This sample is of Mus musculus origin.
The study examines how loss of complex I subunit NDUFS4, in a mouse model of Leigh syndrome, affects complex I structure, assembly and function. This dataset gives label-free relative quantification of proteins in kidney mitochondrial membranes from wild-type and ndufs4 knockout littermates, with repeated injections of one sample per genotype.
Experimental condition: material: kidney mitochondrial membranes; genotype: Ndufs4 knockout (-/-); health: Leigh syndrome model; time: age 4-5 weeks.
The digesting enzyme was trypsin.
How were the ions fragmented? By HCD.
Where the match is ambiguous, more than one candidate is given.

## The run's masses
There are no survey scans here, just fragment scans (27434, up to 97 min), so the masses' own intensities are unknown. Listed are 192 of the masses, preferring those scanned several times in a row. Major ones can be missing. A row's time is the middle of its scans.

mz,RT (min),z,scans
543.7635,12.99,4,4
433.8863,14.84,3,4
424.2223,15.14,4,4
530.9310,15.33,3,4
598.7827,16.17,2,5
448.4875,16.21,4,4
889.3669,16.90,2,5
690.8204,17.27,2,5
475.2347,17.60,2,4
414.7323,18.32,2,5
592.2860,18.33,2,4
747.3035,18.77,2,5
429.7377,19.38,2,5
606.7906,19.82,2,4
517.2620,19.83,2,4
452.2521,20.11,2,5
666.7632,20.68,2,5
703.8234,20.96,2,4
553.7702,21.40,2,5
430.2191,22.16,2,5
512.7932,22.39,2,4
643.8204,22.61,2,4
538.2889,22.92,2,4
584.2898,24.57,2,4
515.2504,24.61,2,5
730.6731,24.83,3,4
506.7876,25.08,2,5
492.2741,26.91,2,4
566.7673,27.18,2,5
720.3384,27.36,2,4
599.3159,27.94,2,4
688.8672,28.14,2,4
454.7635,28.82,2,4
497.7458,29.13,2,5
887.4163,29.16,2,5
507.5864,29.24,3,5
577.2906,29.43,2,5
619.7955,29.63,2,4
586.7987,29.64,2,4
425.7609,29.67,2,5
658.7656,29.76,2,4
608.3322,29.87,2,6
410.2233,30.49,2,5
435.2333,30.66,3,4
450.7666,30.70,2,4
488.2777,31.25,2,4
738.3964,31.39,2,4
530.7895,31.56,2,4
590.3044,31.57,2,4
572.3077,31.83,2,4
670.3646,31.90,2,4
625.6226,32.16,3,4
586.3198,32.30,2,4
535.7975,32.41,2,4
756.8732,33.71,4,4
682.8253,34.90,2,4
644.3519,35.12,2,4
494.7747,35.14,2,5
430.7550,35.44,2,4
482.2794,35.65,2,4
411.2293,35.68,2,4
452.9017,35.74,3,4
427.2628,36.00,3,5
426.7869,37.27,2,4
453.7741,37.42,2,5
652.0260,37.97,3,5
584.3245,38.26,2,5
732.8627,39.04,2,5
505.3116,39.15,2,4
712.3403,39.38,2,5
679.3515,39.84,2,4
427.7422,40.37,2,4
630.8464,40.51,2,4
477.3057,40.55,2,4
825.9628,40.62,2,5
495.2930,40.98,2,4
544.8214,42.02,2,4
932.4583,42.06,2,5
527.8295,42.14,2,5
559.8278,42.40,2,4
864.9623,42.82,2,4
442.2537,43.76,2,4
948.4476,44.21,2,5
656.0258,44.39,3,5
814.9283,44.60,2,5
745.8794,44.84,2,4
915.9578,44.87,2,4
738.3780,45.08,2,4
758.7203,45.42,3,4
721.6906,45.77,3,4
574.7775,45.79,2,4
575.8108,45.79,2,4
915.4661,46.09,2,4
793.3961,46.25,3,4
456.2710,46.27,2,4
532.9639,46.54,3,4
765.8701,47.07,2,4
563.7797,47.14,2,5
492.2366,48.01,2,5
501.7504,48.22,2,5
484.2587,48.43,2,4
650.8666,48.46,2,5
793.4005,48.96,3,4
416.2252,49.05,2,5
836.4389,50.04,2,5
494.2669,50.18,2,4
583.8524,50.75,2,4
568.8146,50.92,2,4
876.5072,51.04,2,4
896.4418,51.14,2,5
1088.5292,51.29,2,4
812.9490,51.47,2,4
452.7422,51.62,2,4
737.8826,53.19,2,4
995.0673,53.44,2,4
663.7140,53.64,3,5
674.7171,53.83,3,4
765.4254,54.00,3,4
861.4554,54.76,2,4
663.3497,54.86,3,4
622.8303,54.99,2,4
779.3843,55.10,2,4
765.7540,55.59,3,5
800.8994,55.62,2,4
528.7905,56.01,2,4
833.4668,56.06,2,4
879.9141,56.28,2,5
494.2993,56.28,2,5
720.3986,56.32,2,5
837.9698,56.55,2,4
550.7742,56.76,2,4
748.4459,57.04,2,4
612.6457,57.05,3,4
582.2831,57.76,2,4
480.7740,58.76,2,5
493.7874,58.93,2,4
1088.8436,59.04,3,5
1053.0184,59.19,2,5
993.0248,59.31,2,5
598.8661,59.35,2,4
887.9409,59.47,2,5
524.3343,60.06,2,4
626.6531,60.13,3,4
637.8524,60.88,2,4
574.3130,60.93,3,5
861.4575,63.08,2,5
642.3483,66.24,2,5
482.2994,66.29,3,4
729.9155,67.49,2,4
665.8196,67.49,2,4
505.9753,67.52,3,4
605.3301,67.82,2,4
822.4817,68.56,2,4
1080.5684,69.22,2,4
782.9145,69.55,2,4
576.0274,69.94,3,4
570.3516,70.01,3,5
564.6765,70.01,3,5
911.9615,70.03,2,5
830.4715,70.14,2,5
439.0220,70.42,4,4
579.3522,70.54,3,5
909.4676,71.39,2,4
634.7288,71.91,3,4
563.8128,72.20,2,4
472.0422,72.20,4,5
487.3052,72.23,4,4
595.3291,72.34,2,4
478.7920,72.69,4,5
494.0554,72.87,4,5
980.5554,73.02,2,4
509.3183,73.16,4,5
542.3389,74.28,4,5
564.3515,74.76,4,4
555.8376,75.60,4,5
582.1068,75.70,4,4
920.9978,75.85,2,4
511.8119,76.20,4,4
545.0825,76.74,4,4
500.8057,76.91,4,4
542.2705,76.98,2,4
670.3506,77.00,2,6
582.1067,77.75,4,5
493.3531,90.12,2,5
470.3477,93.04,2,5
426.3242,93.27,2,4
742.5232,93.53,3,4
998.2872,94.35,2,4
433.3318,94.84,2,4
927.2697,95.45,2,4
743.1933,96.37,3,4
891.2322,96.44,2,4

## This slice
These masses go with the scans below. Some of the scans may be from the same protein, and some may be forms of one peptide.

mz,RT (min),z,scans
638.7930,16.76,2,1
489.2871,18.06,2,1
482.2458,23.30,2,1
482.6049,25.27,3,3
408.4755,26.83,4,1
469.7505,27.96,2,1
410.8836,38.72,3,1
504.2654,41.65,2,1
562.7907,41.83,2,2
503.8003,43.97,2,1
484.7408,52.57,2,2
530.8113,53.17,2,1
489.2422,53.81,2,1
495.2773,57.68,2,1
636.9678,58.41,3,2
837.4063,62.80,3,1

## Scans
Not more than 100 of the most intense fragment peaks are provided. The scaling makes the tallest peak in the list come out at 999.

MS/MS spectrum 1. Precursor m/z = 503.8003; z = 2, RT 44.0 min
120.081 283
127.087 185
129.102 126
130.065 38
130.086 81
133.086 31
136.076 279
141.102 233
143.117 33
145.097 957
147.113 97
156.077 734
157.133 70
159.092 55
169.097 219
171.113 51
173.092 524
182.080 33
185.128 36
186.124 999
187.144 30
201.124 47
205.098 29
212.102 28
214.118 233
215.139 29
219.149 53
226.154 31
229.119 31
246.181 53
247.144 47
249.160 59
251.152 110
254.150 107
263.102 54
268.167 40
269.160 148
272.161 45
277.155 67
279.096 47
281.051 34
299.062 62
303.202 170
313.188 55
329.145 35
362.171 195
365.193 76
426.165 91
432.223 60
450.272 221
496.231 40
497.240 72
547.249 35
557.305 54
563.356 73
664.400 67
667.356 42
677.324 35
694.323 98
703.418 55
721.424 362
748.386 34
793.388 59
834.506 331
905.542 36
Sequences that fit:
1. TALGTIFGVK (99%)
Protein: Sulfide:quinone oxidoreductase, mitochondrial (Sqor, Q9R112)
Assignments: 147.113 y1, 246.181 y2, 303.202 y3, 450.272 y4, 563.356 y5, 664.400 y6, 721.424 y7, 834.506 y8, 905.542 y9, 173.092 b2, 129.102 y1-H2O, 130.086 y1-NH3, 703.418 y7-H2O, 268.167 b3-H2O, 145.097 a2, 254.150 internal LGT-H2O, 272.161 internal LGT, 120.081 immonium F

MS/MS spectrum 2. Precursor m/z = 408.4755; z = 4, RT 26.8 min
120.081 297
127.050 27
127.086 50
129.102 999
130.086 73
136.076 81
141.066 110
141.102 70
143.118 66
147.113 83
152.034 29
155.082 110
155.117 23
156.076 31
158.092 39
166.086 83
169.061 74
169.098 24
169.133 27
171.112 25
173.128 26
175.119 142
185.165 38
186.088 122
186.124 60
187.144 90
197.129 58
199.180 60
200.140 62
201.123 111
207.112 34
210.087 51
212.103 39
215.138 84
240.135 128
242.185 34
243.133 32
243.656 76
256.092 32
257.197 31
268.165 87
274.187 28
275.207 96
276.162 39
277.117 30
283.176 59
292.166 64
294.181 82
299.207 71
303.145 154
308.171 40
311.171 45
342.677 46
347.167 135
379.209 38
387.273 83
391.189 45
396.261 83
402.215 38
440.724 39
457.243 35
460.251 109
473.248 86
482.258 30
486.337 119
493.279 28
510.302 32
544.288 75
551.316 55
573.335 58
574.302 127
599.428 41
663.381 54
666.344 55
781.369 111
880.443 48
Sequences that fit:
1. ANVAKPGLVDDFEKK (99%)
Protein: ATP synthase peripheral stalk subunit d, mitochondrial (Atp5pd, Q9DCX2)
Assignments: 147.113 y1, 275.207 y2, 551.316 y4, 276.162 y4++, 666.344 y5, 781.369 y6, 391.189 y6++, 880.443 y7, 440.724 y7++, 574.302 y10++, 186.088 b2, 129.102 y1-H2O, 130.086 y1-NH3, 257.197 y2-H2O, 169.061 b2-NH3, 311.171 b7-NH3++, 158.092 a2, 268.165 internal PGL, 283.176 internal KPG, 299.207 internal VAK, 396.261 internal VAKP, 482.258 internal PGLVD, 120.081 immonium F

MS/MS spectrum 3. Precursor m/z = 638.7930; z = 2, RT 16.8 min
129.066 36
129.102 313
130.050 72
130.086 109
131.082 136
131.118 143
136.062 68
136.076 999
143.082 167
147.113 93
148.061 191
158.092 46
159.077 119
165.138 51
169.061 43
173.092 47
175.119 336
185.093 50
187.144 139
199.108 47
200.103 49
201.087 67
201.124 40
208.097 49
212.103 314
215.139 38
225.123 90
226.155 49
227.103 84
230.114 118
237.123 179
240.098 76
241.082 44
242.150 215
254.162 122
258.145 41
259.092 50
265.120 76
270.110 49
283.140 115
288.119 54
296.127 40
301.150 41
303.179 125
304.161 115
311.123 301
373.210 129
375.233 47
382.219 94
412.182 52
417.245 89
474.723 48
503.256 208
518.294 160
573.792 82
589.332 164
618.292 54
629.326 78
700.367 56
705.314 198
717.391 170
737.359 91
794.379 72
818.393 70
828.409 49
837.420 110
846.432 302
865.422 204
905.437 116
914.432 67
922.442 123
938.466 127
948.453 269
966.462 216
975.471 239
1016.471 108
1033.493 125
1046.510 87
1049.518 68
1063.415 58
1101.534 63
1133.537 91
Sequences that fit:
1. RPQPEEGATYE (99%)
Protein: Cytosolic 10-formyltetrahydrofolate dehydrogenase (Aldh1l1, Q8R0Y6)
Assignments: 148.061 y1, 311.123 y2, 254.162 b2, 382.219 b3, 737.359 b6, 794.379 b7, 865.422 b8, 966.462 b9, 130.050 y1-H2O, 948.453 b9-H2O, 837.420 a8, 938.466 a9, 212.103 internal GAT-H2O, 230.114 internal GAT, 136.076 immonium Y

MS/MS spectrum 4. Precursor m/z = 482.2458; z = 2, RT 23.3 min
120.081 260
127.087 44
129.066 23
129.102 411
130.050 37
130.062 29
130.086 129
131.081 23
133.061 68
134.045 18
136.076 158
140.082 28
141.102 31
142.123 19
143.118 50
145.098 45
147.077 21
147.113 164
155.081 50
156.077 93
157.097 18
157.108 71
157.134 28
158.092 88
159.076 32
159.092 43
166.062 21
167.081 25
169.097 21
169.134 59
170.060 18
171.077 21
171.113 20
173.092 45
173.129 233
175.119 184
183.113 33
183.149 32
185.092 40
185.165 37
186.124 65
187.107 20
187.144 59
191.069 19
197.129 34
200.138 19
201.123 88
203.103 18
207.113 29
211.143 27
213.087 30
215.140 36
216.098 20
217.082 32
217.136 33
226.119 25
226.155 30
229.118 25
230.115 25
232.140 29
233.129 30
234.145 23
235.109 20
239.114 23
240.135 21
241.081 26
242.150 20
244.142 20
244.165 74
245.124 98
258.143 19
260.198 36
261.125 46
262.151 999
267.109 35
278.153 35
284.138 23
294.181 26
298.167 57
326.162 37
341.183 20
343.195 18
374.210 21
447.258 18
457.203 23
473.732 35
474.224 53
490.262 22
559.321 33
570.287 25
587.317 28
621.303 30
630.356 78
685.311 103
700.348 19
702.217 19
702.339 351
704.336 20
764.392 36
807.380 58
Sequences that fit:
1. RWMIDSR (99%)
Protein: Succinate dehydrogenase [ubiquinone] iron-sulfur subunit, mitochondrial (Sdhb, Q9CQA3)
Assignments: 175.119 y1, 262.151 y2, 490.262 y4, 621.303 y5, 807.380 y6, 474.224 b3, 587.317 b4, 702.339 b5, 157.108 y1-H2O, 158.092 y1-NH3, 244.142 y2-H2O, 245.124 y2-NH3, 326.162 b2-NH3, 457.203 b3-NH3, 570.287 b4-NH3, 685.311 b5-NH3, 559.321 a4, 473.732 precursor-NH3++, 159.092 immonium W

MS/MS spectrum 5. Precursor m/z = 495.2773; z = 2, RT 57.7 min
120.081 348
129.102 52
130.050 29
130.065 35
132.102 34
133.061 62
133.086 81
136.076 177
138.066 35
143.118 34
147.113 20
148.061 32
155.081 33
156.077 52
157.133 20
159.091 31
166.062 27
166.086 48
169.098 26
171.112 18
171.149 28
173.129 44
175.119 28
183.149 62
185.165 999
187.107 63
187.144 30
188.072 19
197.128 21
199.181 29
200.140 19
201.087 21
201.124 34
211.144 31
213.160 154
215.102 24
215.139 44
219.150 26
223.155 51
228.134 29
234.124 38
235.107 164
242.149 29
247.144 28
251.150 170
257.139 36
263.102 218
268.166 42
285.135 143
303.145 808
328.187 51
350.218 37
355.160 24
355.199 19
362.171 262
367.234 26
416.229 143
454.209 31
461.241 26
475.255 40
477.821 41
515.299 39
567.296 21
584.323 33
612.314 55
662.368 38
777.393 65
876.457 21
Sequences that fit:
1. LVDFVIHF (99%)
Protein: Actin-related protein 2/3 complex subunit 4 (Arpc4, P59999)
Assignments: 166.086 y1, 303.145 y2, 416.229 y3, 515.299 y4, 662.368 y5, 777.393 y6, 876.457 y7, 213.160 b2, 328.187 b3, 475.255 b4, 285.135 y2-H2O, 185.165 a2, 187.107 internal VD-CO, 215.102 internal VD, 219.150 internal FV-CO, 223.155 internal IH-CO, 235.107 internal DF-CO, 247.144 internal FV, 251.150 internal IH, 263.102 internal DF, 350.218 internal VIH, 362.171 internal VDF, 461.241 internal VDFV, 120.081 immonium F

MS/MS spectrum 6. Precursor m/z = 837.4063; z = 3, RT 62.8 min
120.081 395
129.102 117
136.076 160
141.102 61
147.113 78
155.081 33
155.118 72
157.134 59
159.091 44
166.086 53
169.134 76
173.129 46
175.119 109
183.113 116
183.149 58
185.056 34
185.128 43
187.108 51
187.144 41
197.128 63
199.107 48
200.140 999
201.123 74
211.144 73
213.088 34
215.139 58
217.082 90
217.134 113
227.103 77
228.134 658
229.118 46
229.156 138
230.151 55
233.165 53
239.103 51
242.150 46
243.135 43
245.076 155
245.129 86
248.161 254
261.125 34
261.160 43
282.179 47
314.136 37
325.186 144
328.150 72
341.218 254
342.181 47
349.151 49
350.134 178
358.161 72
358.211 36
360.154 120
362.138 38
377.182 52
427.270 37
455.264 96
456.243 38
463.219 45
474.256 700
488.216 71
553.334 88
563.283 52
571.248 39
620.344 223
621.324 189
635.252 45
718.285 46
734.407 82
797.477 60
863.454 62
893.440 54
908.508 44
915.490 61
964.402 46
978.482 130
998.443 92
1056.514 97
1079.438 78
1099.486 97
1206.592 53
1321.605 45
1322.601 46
Sequences that fit:
1. NIIPFDQM[Oxidation]TIDDLN[Deamidated]EIFPETK (98%)
Protein: ATP synthase peripheral stalk subunit d, mitochondrial (Atp5pd, Q9DCX2)
Assignments: 147.113 y1, 248.161 y2, 474.256 y4, 621.324 y5, 734.407 y6, 863.454 y7, 978.482 y8, 1206.592 y10, 1321.605 y11, 228.134 b2, 341.218 b3, 129.102 y1-H2O, 230.151 y2-H2O, 456.243 y4-H2O, 229.118 y4-NH3++, 200.140 a2, 183.149 internal IP-CO, 187.144 internal TI-CO, 197.128 internal TI-H2O, 199.107 internal PE-CO, 211.144 internal IP, 215.139 internal TI, 217.082 internal N[Deamidated]E-CO, 217.134 internal PF-CO, 227.103 internal PE, 233.165 internal IF-CO, 243.135 internal EI, 245.076 internal N[Deamidated]E, 245.129 internal PF, 261.160 internal IF, 328.150 internal PET, 358.161 internal LN[Deamidated]E, 358.211 internal IPF, 360.154 internal PFD, 488.216 internal PFDQ, 635.252 internal PFDQM[Oxidation], 120.081 immonium F, 1322.601 y11 M+1

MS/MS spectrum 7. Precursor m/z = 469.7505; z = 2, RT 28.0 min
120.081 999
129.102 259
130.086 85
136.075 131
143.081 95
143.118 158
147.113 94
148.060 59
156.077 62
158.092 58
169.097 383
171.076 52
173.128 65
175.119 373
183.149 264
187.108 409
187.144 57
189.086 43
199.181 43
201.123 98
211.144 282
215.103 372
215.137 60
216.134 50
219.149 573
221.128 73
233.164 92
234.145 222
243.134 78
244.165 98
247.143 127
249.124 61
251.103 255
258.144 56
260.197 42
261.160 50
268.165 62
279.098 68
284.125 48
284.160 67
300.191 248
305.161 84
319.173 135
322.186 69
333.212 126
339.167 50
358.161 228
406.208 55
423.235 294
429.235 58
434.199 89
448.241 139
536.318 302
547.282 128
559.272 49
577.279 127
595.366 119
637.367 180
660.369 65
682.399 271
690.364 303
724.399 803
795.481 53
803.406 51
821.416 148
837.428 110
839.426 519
Sequences that fit:
1. VDSTLTFR (99%)
Protein: Succinate dehydrogenase [ubiquinone] iron-sulfur subunit, mitochondrial (Sdhb, Q9CQA3)
Assignments: 175.119 y1, 322.186 y2, 423.235 y3, 536.318 y4, 637.367 y5, 724.399 y6, 839.426 y7, 215.103 b2, 158.092 y1-NH3, 305.161 y2-NH3, 406.208 y3-NH3, 821.416 y7-H2O, 284.125 b3-H2O, 187.108 a2, 171.076 internal ST-H2O, 187.144 internal TL-CO, 189.086 internal ST, 215.137 internal TL, 221.128 internal TF-CO, 249.124 internal TF, 120.081 immonium F

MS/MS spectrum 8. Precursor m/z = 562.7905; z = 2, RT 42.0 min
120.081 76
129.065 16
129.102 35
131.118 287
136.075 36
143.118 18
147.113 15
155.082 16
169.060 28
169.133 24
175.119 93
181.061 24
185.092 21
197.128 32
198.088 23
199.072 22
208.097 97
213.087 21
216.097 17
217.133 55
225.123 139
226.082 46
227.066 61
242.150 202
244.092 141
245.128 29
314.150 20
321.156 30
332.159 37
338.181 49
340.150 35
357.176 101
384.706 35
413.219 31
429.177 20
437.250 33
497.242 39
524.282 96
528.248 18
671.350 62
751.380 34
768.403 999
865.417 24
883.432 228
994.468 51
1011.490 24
Sequences that fit:
1. LQDPFSVYR (99%)
Protein: Succinate dehydrogenase [ubiquinone] iron-sulfur subunit, mitochondrial (Sdhb, Q9CQA3)
Assignments: 175.119 y1, 338.181 y2, 437.250 y3, 524.282 y4, 671.350 y5, 768.403 y6, 384.706 y6++, 883.432 y7, 1011.490 y8, 242.150 b2, 357.176 b3, 321.156 y2-NH3, 751.380 y6-NH3, 865.417 y7-H2O, 994.468 y8-NH3, 497.242 y8-H2O++, 225.123 b2-NH3, 340.150 b3-NH3, 185.092 internal DP-CO, 213.087 internal DP, 216.097 internal QD-CO, 217.133 internal PF-CO, 244.092 internal QD, 245.128 internal PF, 314.150 internal PFS-H2O, 332.159 internal PFS, 120.081 immonium F, 136.075 immonium Y

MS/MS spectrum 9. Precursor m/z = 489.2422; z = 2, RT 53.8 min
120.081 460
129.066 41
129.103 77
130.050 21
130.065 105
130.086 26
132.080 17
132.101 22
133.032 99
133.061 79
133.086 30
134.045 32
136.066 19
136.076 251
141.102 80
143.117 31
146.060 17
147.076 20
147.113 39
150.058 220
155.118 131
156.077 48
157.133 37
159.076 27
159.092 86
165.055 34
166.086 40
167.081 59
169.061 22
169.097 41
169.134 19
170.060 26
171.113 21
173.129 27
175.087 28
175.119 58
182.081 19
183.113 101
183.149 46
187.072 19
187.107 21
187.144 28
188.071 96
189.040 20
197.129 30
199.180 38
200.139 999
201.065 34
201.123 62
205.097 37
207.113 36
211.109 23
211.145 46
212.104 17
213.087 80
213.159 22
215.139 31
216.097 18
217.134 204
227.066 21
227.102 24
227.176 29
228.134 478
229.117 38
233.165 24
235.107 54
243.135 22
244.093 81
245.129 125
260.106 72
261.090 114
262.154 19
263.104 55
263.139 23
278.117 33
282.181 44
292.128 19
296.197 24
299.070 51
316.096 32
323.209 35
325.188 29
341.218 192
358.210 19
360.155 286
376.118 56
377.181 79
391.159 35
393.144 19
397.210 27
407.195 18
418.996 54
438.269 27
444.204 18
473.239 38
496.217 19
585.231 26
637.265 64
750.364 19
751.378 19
Sequences that fit:
1. NIIPFDQM (99%)
Protein: ATP synthase peripheral stalk subunit d, mitochondrial (Atp5pd, Q9DCX2)
Assignments: 150.058 y1, 278.117 y2, 393.144 y3, 637.265 y5, 228.134 b2, 341.218 b3, 438.269 b4, 260.106 y2-H2O, 261.090 y2-NH3, 376.118 y3-NH3, 211.109 b2-NH3, 323.209 b3-H2O, 200.139 a2, 358.210 internal IPF, 360.155 internal PFD, 391.159 internal FDQ, 473.239 internal IPFD, 120.081 immonium F

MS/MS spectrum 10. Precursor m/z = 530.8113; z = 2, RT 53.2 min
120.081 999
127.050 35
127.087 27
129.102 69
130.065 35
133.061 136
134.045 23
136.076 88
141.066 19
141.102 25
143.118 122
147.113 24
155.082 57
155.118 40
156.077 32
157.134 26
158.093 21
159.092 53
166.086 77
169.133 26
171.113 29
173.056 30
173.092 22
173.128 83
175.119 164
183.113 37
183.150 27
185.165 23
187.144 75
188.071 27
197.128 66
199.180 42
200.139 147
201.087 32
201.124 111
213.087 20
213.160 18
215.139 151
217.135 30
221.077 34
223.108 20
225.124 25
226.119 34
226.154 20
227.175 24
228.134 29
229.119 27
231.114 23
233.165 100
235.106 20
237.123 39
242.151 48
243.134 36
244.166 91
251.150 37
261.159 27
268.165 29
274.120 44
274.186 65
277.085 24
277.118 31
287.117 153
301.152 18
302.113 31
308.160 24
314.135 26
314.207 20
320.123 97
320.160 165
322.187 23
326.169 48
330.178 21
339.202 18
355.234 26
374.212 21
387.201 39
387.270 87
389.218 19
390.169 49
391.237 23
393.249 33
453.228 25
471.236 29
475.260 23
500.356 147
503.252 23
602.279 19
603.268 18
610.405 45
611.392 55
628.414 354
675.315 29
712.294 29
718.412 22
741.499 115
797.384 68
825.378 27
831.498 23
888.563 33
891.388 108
Sequences that fit:
1. GDFIQLLVR (99%)
Protein: Cytosolic 10-formyltetrahydrofolate dehydrogenase (Aldh1l1, Q8R0Y6)
Assignments: 175.119 y1, 274.186 y2, 387.270 y3, 500.356 y4, 628.414 y5, 741.499 y6, 888.563 y7, 173.056 b2, 320.123 b3, 158.093 y1-NH3, 611.392 y5-NH3, 302.113 b3-H2O, 355.234 internal IQL, 389.218 internal FIQ, 120.081 immonium F

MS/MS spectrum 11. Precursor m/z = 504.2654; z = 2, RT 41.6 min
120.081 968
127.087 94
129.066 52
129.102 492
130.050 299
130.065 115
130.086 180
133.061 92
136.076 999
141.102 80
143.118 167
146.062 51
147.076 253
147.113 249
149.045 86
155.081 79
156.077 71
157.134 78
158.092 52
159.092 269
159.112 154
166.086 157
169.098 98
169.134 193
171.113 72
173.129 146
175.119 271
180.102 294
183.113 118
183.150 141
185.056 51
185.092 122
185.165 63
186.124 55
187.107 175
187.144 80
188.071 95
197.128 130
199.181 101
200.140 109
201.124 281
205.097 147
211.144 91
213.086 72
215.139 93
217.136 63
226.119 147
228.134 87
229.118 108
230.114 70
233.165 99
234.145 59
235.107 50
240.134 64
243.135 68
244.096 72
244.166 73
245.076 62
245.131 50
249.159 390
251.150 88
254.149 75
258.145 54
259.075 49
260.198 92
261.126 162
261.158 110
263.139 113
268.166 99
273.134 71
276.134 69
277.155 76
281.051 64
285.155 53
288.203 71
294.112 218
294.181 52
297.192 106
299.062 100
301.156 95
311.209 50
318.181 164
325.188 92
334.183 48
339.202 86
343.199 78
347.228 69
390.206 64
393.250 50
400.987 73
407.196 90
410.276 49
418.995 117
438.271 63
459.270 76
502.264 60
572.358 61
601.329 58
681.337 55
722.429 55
Sequences that fit:
1. YLGPAVLM[Oxidation]Q (85%)
Protein: Succinate dehydrogenase [ubiquinone] iron-sulfur subunit, mitochondrial (Sdhb, Q9CQA3)
Assignments: 147.076 y1, 294.112 y2, 407.196 y3, 277.155 b2, 502.264 b5, 601.329 b6, 129.066 y1-H2O, 130.050 y1-NH3, 230.114 y2-CH4SO, 343.199 y3-CH4SO, 249.159 a2, 136.076 immonium Y

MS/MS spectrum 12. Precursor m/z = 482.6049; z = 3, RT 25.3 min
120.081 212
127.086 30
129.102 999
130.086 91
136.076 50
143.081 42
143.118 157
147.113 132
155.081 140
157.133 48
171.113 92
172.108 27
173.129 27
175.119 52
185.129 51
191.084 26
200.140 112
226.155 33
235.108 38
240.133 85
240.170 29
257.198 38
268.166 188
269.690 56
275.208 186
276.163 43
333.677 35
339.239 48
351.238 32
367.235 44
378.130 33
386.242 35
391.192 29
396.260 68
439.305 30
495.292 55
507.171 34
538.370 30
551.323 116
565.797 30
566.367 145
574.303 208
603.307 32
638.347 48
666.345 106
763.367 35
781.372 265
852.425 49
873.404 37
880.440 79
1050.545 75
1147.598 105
Compared with scan 2, this peptide measures about 185.08 Da lighter. Recurring here: scan 2's y2, y4, y4++, y5, y6, y6++, y7 and y10++.
Sequences that fit:
1. VAKPGLVDDFEKK (99%)
Protein: ATP synthase peripheral stalk subunit d, mitochondrial (Atp5pd, Q9DCX2)
Assignments: 147.113 y1, 275.208 y2, 551.323 y4, 276.163 y4++, 666.345 y5, 333.677 y5++, 781.372 y6, 391.192 y6++, 880.440 y7, 1050.545 y9, 1147.598 y10, 574.303 y10++, 638.347 y11++, 171.113 b2, 396.260 b4, 566.367 b6, 129.102 y1-H2O, 130.086 y1-NH3, 257.198 y2-H2O, 386.242 y3-H2O, 763.367 y6-H2O, 143.118 a2, 538.370 a6, 127.086 internal PG-CO, 155.081 internal PG, 200.140 internal AK, 226.155 internal KP, 268.166 internal PGL, 367.235 internal PGLV, 378.130 internal DDF, 507.171 internal DDFE, 120.081 immonium F

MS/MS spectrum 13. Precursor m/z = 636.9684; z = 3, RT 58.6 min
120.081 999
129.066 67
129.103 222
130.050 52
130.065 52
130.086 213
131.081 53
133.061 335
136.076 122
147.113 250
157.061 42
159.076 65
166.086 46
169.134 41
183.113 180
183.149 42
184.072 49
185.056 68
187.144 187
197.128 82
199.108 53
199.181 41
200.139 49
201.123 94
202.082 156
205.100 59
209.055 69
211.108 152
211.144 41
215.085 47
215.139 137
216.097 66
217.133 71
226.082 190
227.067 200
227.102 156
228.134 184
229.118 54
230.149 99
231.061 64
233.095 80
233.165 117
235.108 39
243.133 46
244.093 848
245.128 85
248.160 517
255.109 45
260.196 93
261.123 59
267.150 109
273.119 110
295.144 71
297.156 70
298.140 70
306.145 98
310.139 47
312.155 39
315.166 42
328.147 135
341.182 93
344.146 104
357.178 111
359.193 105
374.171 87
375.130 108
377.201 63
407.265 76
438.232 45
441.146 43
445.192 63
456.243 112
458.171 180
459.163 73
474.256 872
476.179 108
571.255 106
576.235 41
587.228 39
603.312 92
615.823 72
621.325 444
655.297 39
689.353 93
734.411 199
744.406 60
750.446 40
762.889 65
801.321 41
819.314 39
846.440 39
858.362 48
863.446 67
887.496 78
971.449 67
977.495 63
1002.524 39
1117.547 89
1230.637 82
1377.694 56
Relative to scan 6, the neutral mass is about 601.31 Da lighter. Shared peaks include that scan's y1, y2, y4, y5, y6 and y7.
Sequences that fit:
1. DQMTIDDLNEIFPETK (99%)
Protein: ATP synthase peripheral stalk subunit d, mitochondrial (Atp5pd, Q9DCX2)
Assignments: 147.113 y1, 248.160 y2, 377.201 y3, 474.256 y4, 621.325 y5, 734.411 y6, 863.446 y7, 977.495 y8, 603.312 y10++, 244.093 b2, 375.130 b3, 476.179 b4, 819.314 b7, 129.103 y1-H2O, 130.086 y1-NH3, 230.149 y2-H2O, 359.193 y3-H2O, 456.243 y4-H2O, 229.118 y4-NH3++, 846.440 y7-NH3, 226.082 b2-H2O, 227.067 b2-NH3, 458.171 b4-H2O, 459.163 b4-NH3, 571.255 b5-H2O, 801.321 b7-H2O, 216.097 a2, 187.144 internal TI-CO, 197.128 internal TI-H2O, 199.108 internal PE-CO, 200.139 internal LN-CO, 205.100 internal MT-CO, 215.085 internal MT-H2O, 215.139 internal TI, 217.133 internal FP-CO, 227.102 internal PE, 228.134 internal LN, 231.061 internal DD, 233.095 internal MT, 243.133 internal EI, 245.128 internal FP, 344.146 internal IDD, 357.178 internal LNE, 374.171 internal FPE, 445.192 internal TIDD, 120.081 immonium F

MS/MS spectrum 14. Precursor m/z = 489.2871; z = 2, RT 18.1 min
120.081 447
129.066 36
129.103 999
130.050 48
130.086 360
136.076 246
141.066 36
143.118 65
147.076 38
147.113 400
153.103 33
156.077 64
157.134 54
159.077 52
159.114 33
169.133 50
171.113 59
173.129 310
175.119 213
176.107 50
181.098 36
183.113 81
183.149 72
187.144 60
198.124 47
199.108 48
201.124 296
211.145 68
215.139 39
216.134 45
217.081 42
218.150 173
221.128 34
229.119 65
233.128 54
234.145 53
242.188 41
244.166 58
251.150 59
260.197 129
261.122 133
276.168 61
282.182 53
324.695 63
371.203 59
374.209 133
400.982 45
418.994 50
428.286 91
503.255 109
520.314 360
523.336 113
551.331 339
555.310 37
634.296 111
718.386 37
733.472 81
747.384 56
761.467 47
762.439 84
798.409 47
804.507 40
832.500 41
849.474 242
Sequences that fit:
1. KSIEPYLK (99%)
Protein: Succinate dehydrogenase [ubiquinone] iron-sulfur subunit, mitochondrial (Sdhb, Q9CQA3)
Assignments: 147.113 y1, 260.197 y2, 520.314 y4, 762.439 y6, 849.474 y7, 216.134 b2, 555.310 b5, 129.103 y1-H2O, 130.086 y1-NH3, 242.188 y2-H2O, 198.124 b2-H2O, 199.108 b2-NH3, 374.209 internal PYL, 136.076 immonium Y

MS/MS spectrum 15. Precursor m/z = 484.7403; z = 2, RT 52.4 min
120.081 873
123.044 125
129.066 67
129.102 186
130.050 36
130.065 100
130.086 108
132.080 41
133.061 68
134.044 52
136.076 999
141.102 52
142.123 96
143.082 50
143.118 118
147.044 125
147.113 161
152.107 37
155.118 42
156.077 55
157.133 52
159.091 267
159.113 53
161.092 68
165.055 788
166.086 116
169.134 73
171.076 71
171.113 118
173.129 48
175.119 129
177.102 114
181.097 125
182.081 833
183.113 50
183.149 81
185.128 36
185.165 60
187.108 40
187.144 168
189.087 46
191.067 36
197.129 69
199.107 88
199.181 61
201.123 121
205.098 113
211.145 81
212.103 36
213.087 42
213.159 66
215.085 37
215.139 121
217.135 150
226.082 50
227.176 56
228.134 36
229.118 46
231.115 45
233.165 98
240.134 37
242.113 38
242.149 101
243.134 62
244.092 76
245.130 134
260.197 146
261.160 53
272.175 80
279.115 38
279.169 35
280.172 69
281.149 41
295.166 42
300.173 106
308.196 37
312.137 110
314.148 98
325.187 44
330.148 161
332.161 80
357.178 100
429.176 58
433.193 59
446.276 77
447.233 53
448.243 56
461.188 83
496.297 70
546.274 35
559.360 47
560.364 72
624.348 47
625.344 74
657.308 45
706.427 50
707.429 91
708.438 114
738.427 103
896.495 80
Sequences that fit: no peptide assigned

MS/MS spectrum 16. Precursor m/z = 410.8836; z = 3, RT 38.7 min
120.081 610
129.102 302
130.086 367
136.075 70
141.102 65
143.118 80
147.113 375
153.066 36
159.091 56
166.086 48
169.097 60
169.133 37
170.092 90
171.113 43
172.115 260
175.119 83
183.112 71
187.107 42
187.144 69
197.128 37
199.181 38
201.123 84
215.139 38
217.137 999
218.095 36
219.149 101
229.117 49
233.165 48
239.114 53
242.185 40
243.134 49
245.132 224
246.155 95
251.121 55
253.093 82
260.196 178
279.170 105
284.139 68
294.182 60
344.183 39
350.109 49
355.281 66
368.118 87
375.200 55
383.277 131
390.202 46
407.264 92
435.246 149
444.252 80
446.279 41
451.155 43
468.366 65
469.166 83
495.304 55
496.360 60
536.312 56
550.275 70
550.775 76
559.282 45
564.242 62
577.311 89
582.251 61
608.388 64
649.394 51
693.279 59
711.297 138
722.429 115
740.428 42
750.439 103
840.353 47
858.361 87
Sequences that fit:
1. LDDHTLEFLK (99%)
Protein: Collectrin (Cltrn, Q9ESG4)
Assignments: 147.113 y1, 260.196 y2, 407.264 y3, 536.312 y4, 649.394 y5, 750.439 y6, 444.252 y7++, 559.282 y9++, 229.117 b2, 582.251 b5, 129.102 y1-H2O, 130.086 y1-NH3, 242.185 y2-H2O, 435.246 y7-H2O++, 550.275 y9-H2O++, 550.775 y9-NH3++, 564.242 b5-H2O, 201.123 a2, 344.183 internal TLE, 368.118 internal DDH, 390.202 internal LEF, 469.166 internal DDHT, 120.081 immonium F

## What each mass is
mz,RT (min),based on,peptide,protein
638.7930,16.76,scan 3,RPQPEEGATYE,Aldh1l1
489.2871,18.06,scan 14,KSIEPYLK,Sdhb
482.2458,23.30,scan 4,RWMIDSR,Sdhb
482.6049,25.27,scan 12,VAKPGLVDDFEKK,Atp5pd
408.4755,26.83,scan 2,ANVAKPGLVDDFEKK,Atp5pd
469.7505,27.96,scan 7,VDSTLTFR,Sdhb
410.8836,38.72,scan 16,LDDHTLEFLK,Cltrn
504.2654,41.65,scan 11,YLGPAVLM[Oxidation]Q,Sdhb
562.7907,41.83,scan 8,LQDPFSVYR,Sdhb
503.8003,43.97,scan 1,TALGTIFGVK,Sqor
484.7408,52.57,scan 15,no label,-
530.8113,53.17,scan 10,GDFIQLLVR,Aldh1l1
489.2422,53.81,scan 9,NIIPFDQM,Atp5pd
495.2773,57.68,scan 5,LVDFVIHF,Arpc4
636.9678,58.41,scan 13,DQMTIDDLNEIFPETK,Atp5pd
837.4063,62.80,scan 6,NIIPFDQM[Oxidation]TIDDLN[Deamidated]EIFPETK,Atp5pd

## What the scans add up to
- Scans 2, 6, 9, 12 and 13: 5 peptides of ATP synthase peripheral stalk subunit d, mitochondrial (Atp5pd, Q9DCX2). These scans cover residues 59-73 and 124-144 of its 161 residues.
- Scans 3 and 10: 2 peptides of Cytosolic 10-formyltetrahydrofolate dehydrogenase (Aldh1l1, Q8R0Y6). These scans cover residues 191-201 and 385-393 of its 902 residues.
- Scans 4, 7, 8, 11 and 14: 5 peptides of Succinate dehydrogenase [ubiquinone] iron-sulfur subunit, mitochondrial (Sdhb, Q9CQA3). These scans cover residues 85-92, 153-160, 208-216, 219-225 and 236-244 of its 282 residues.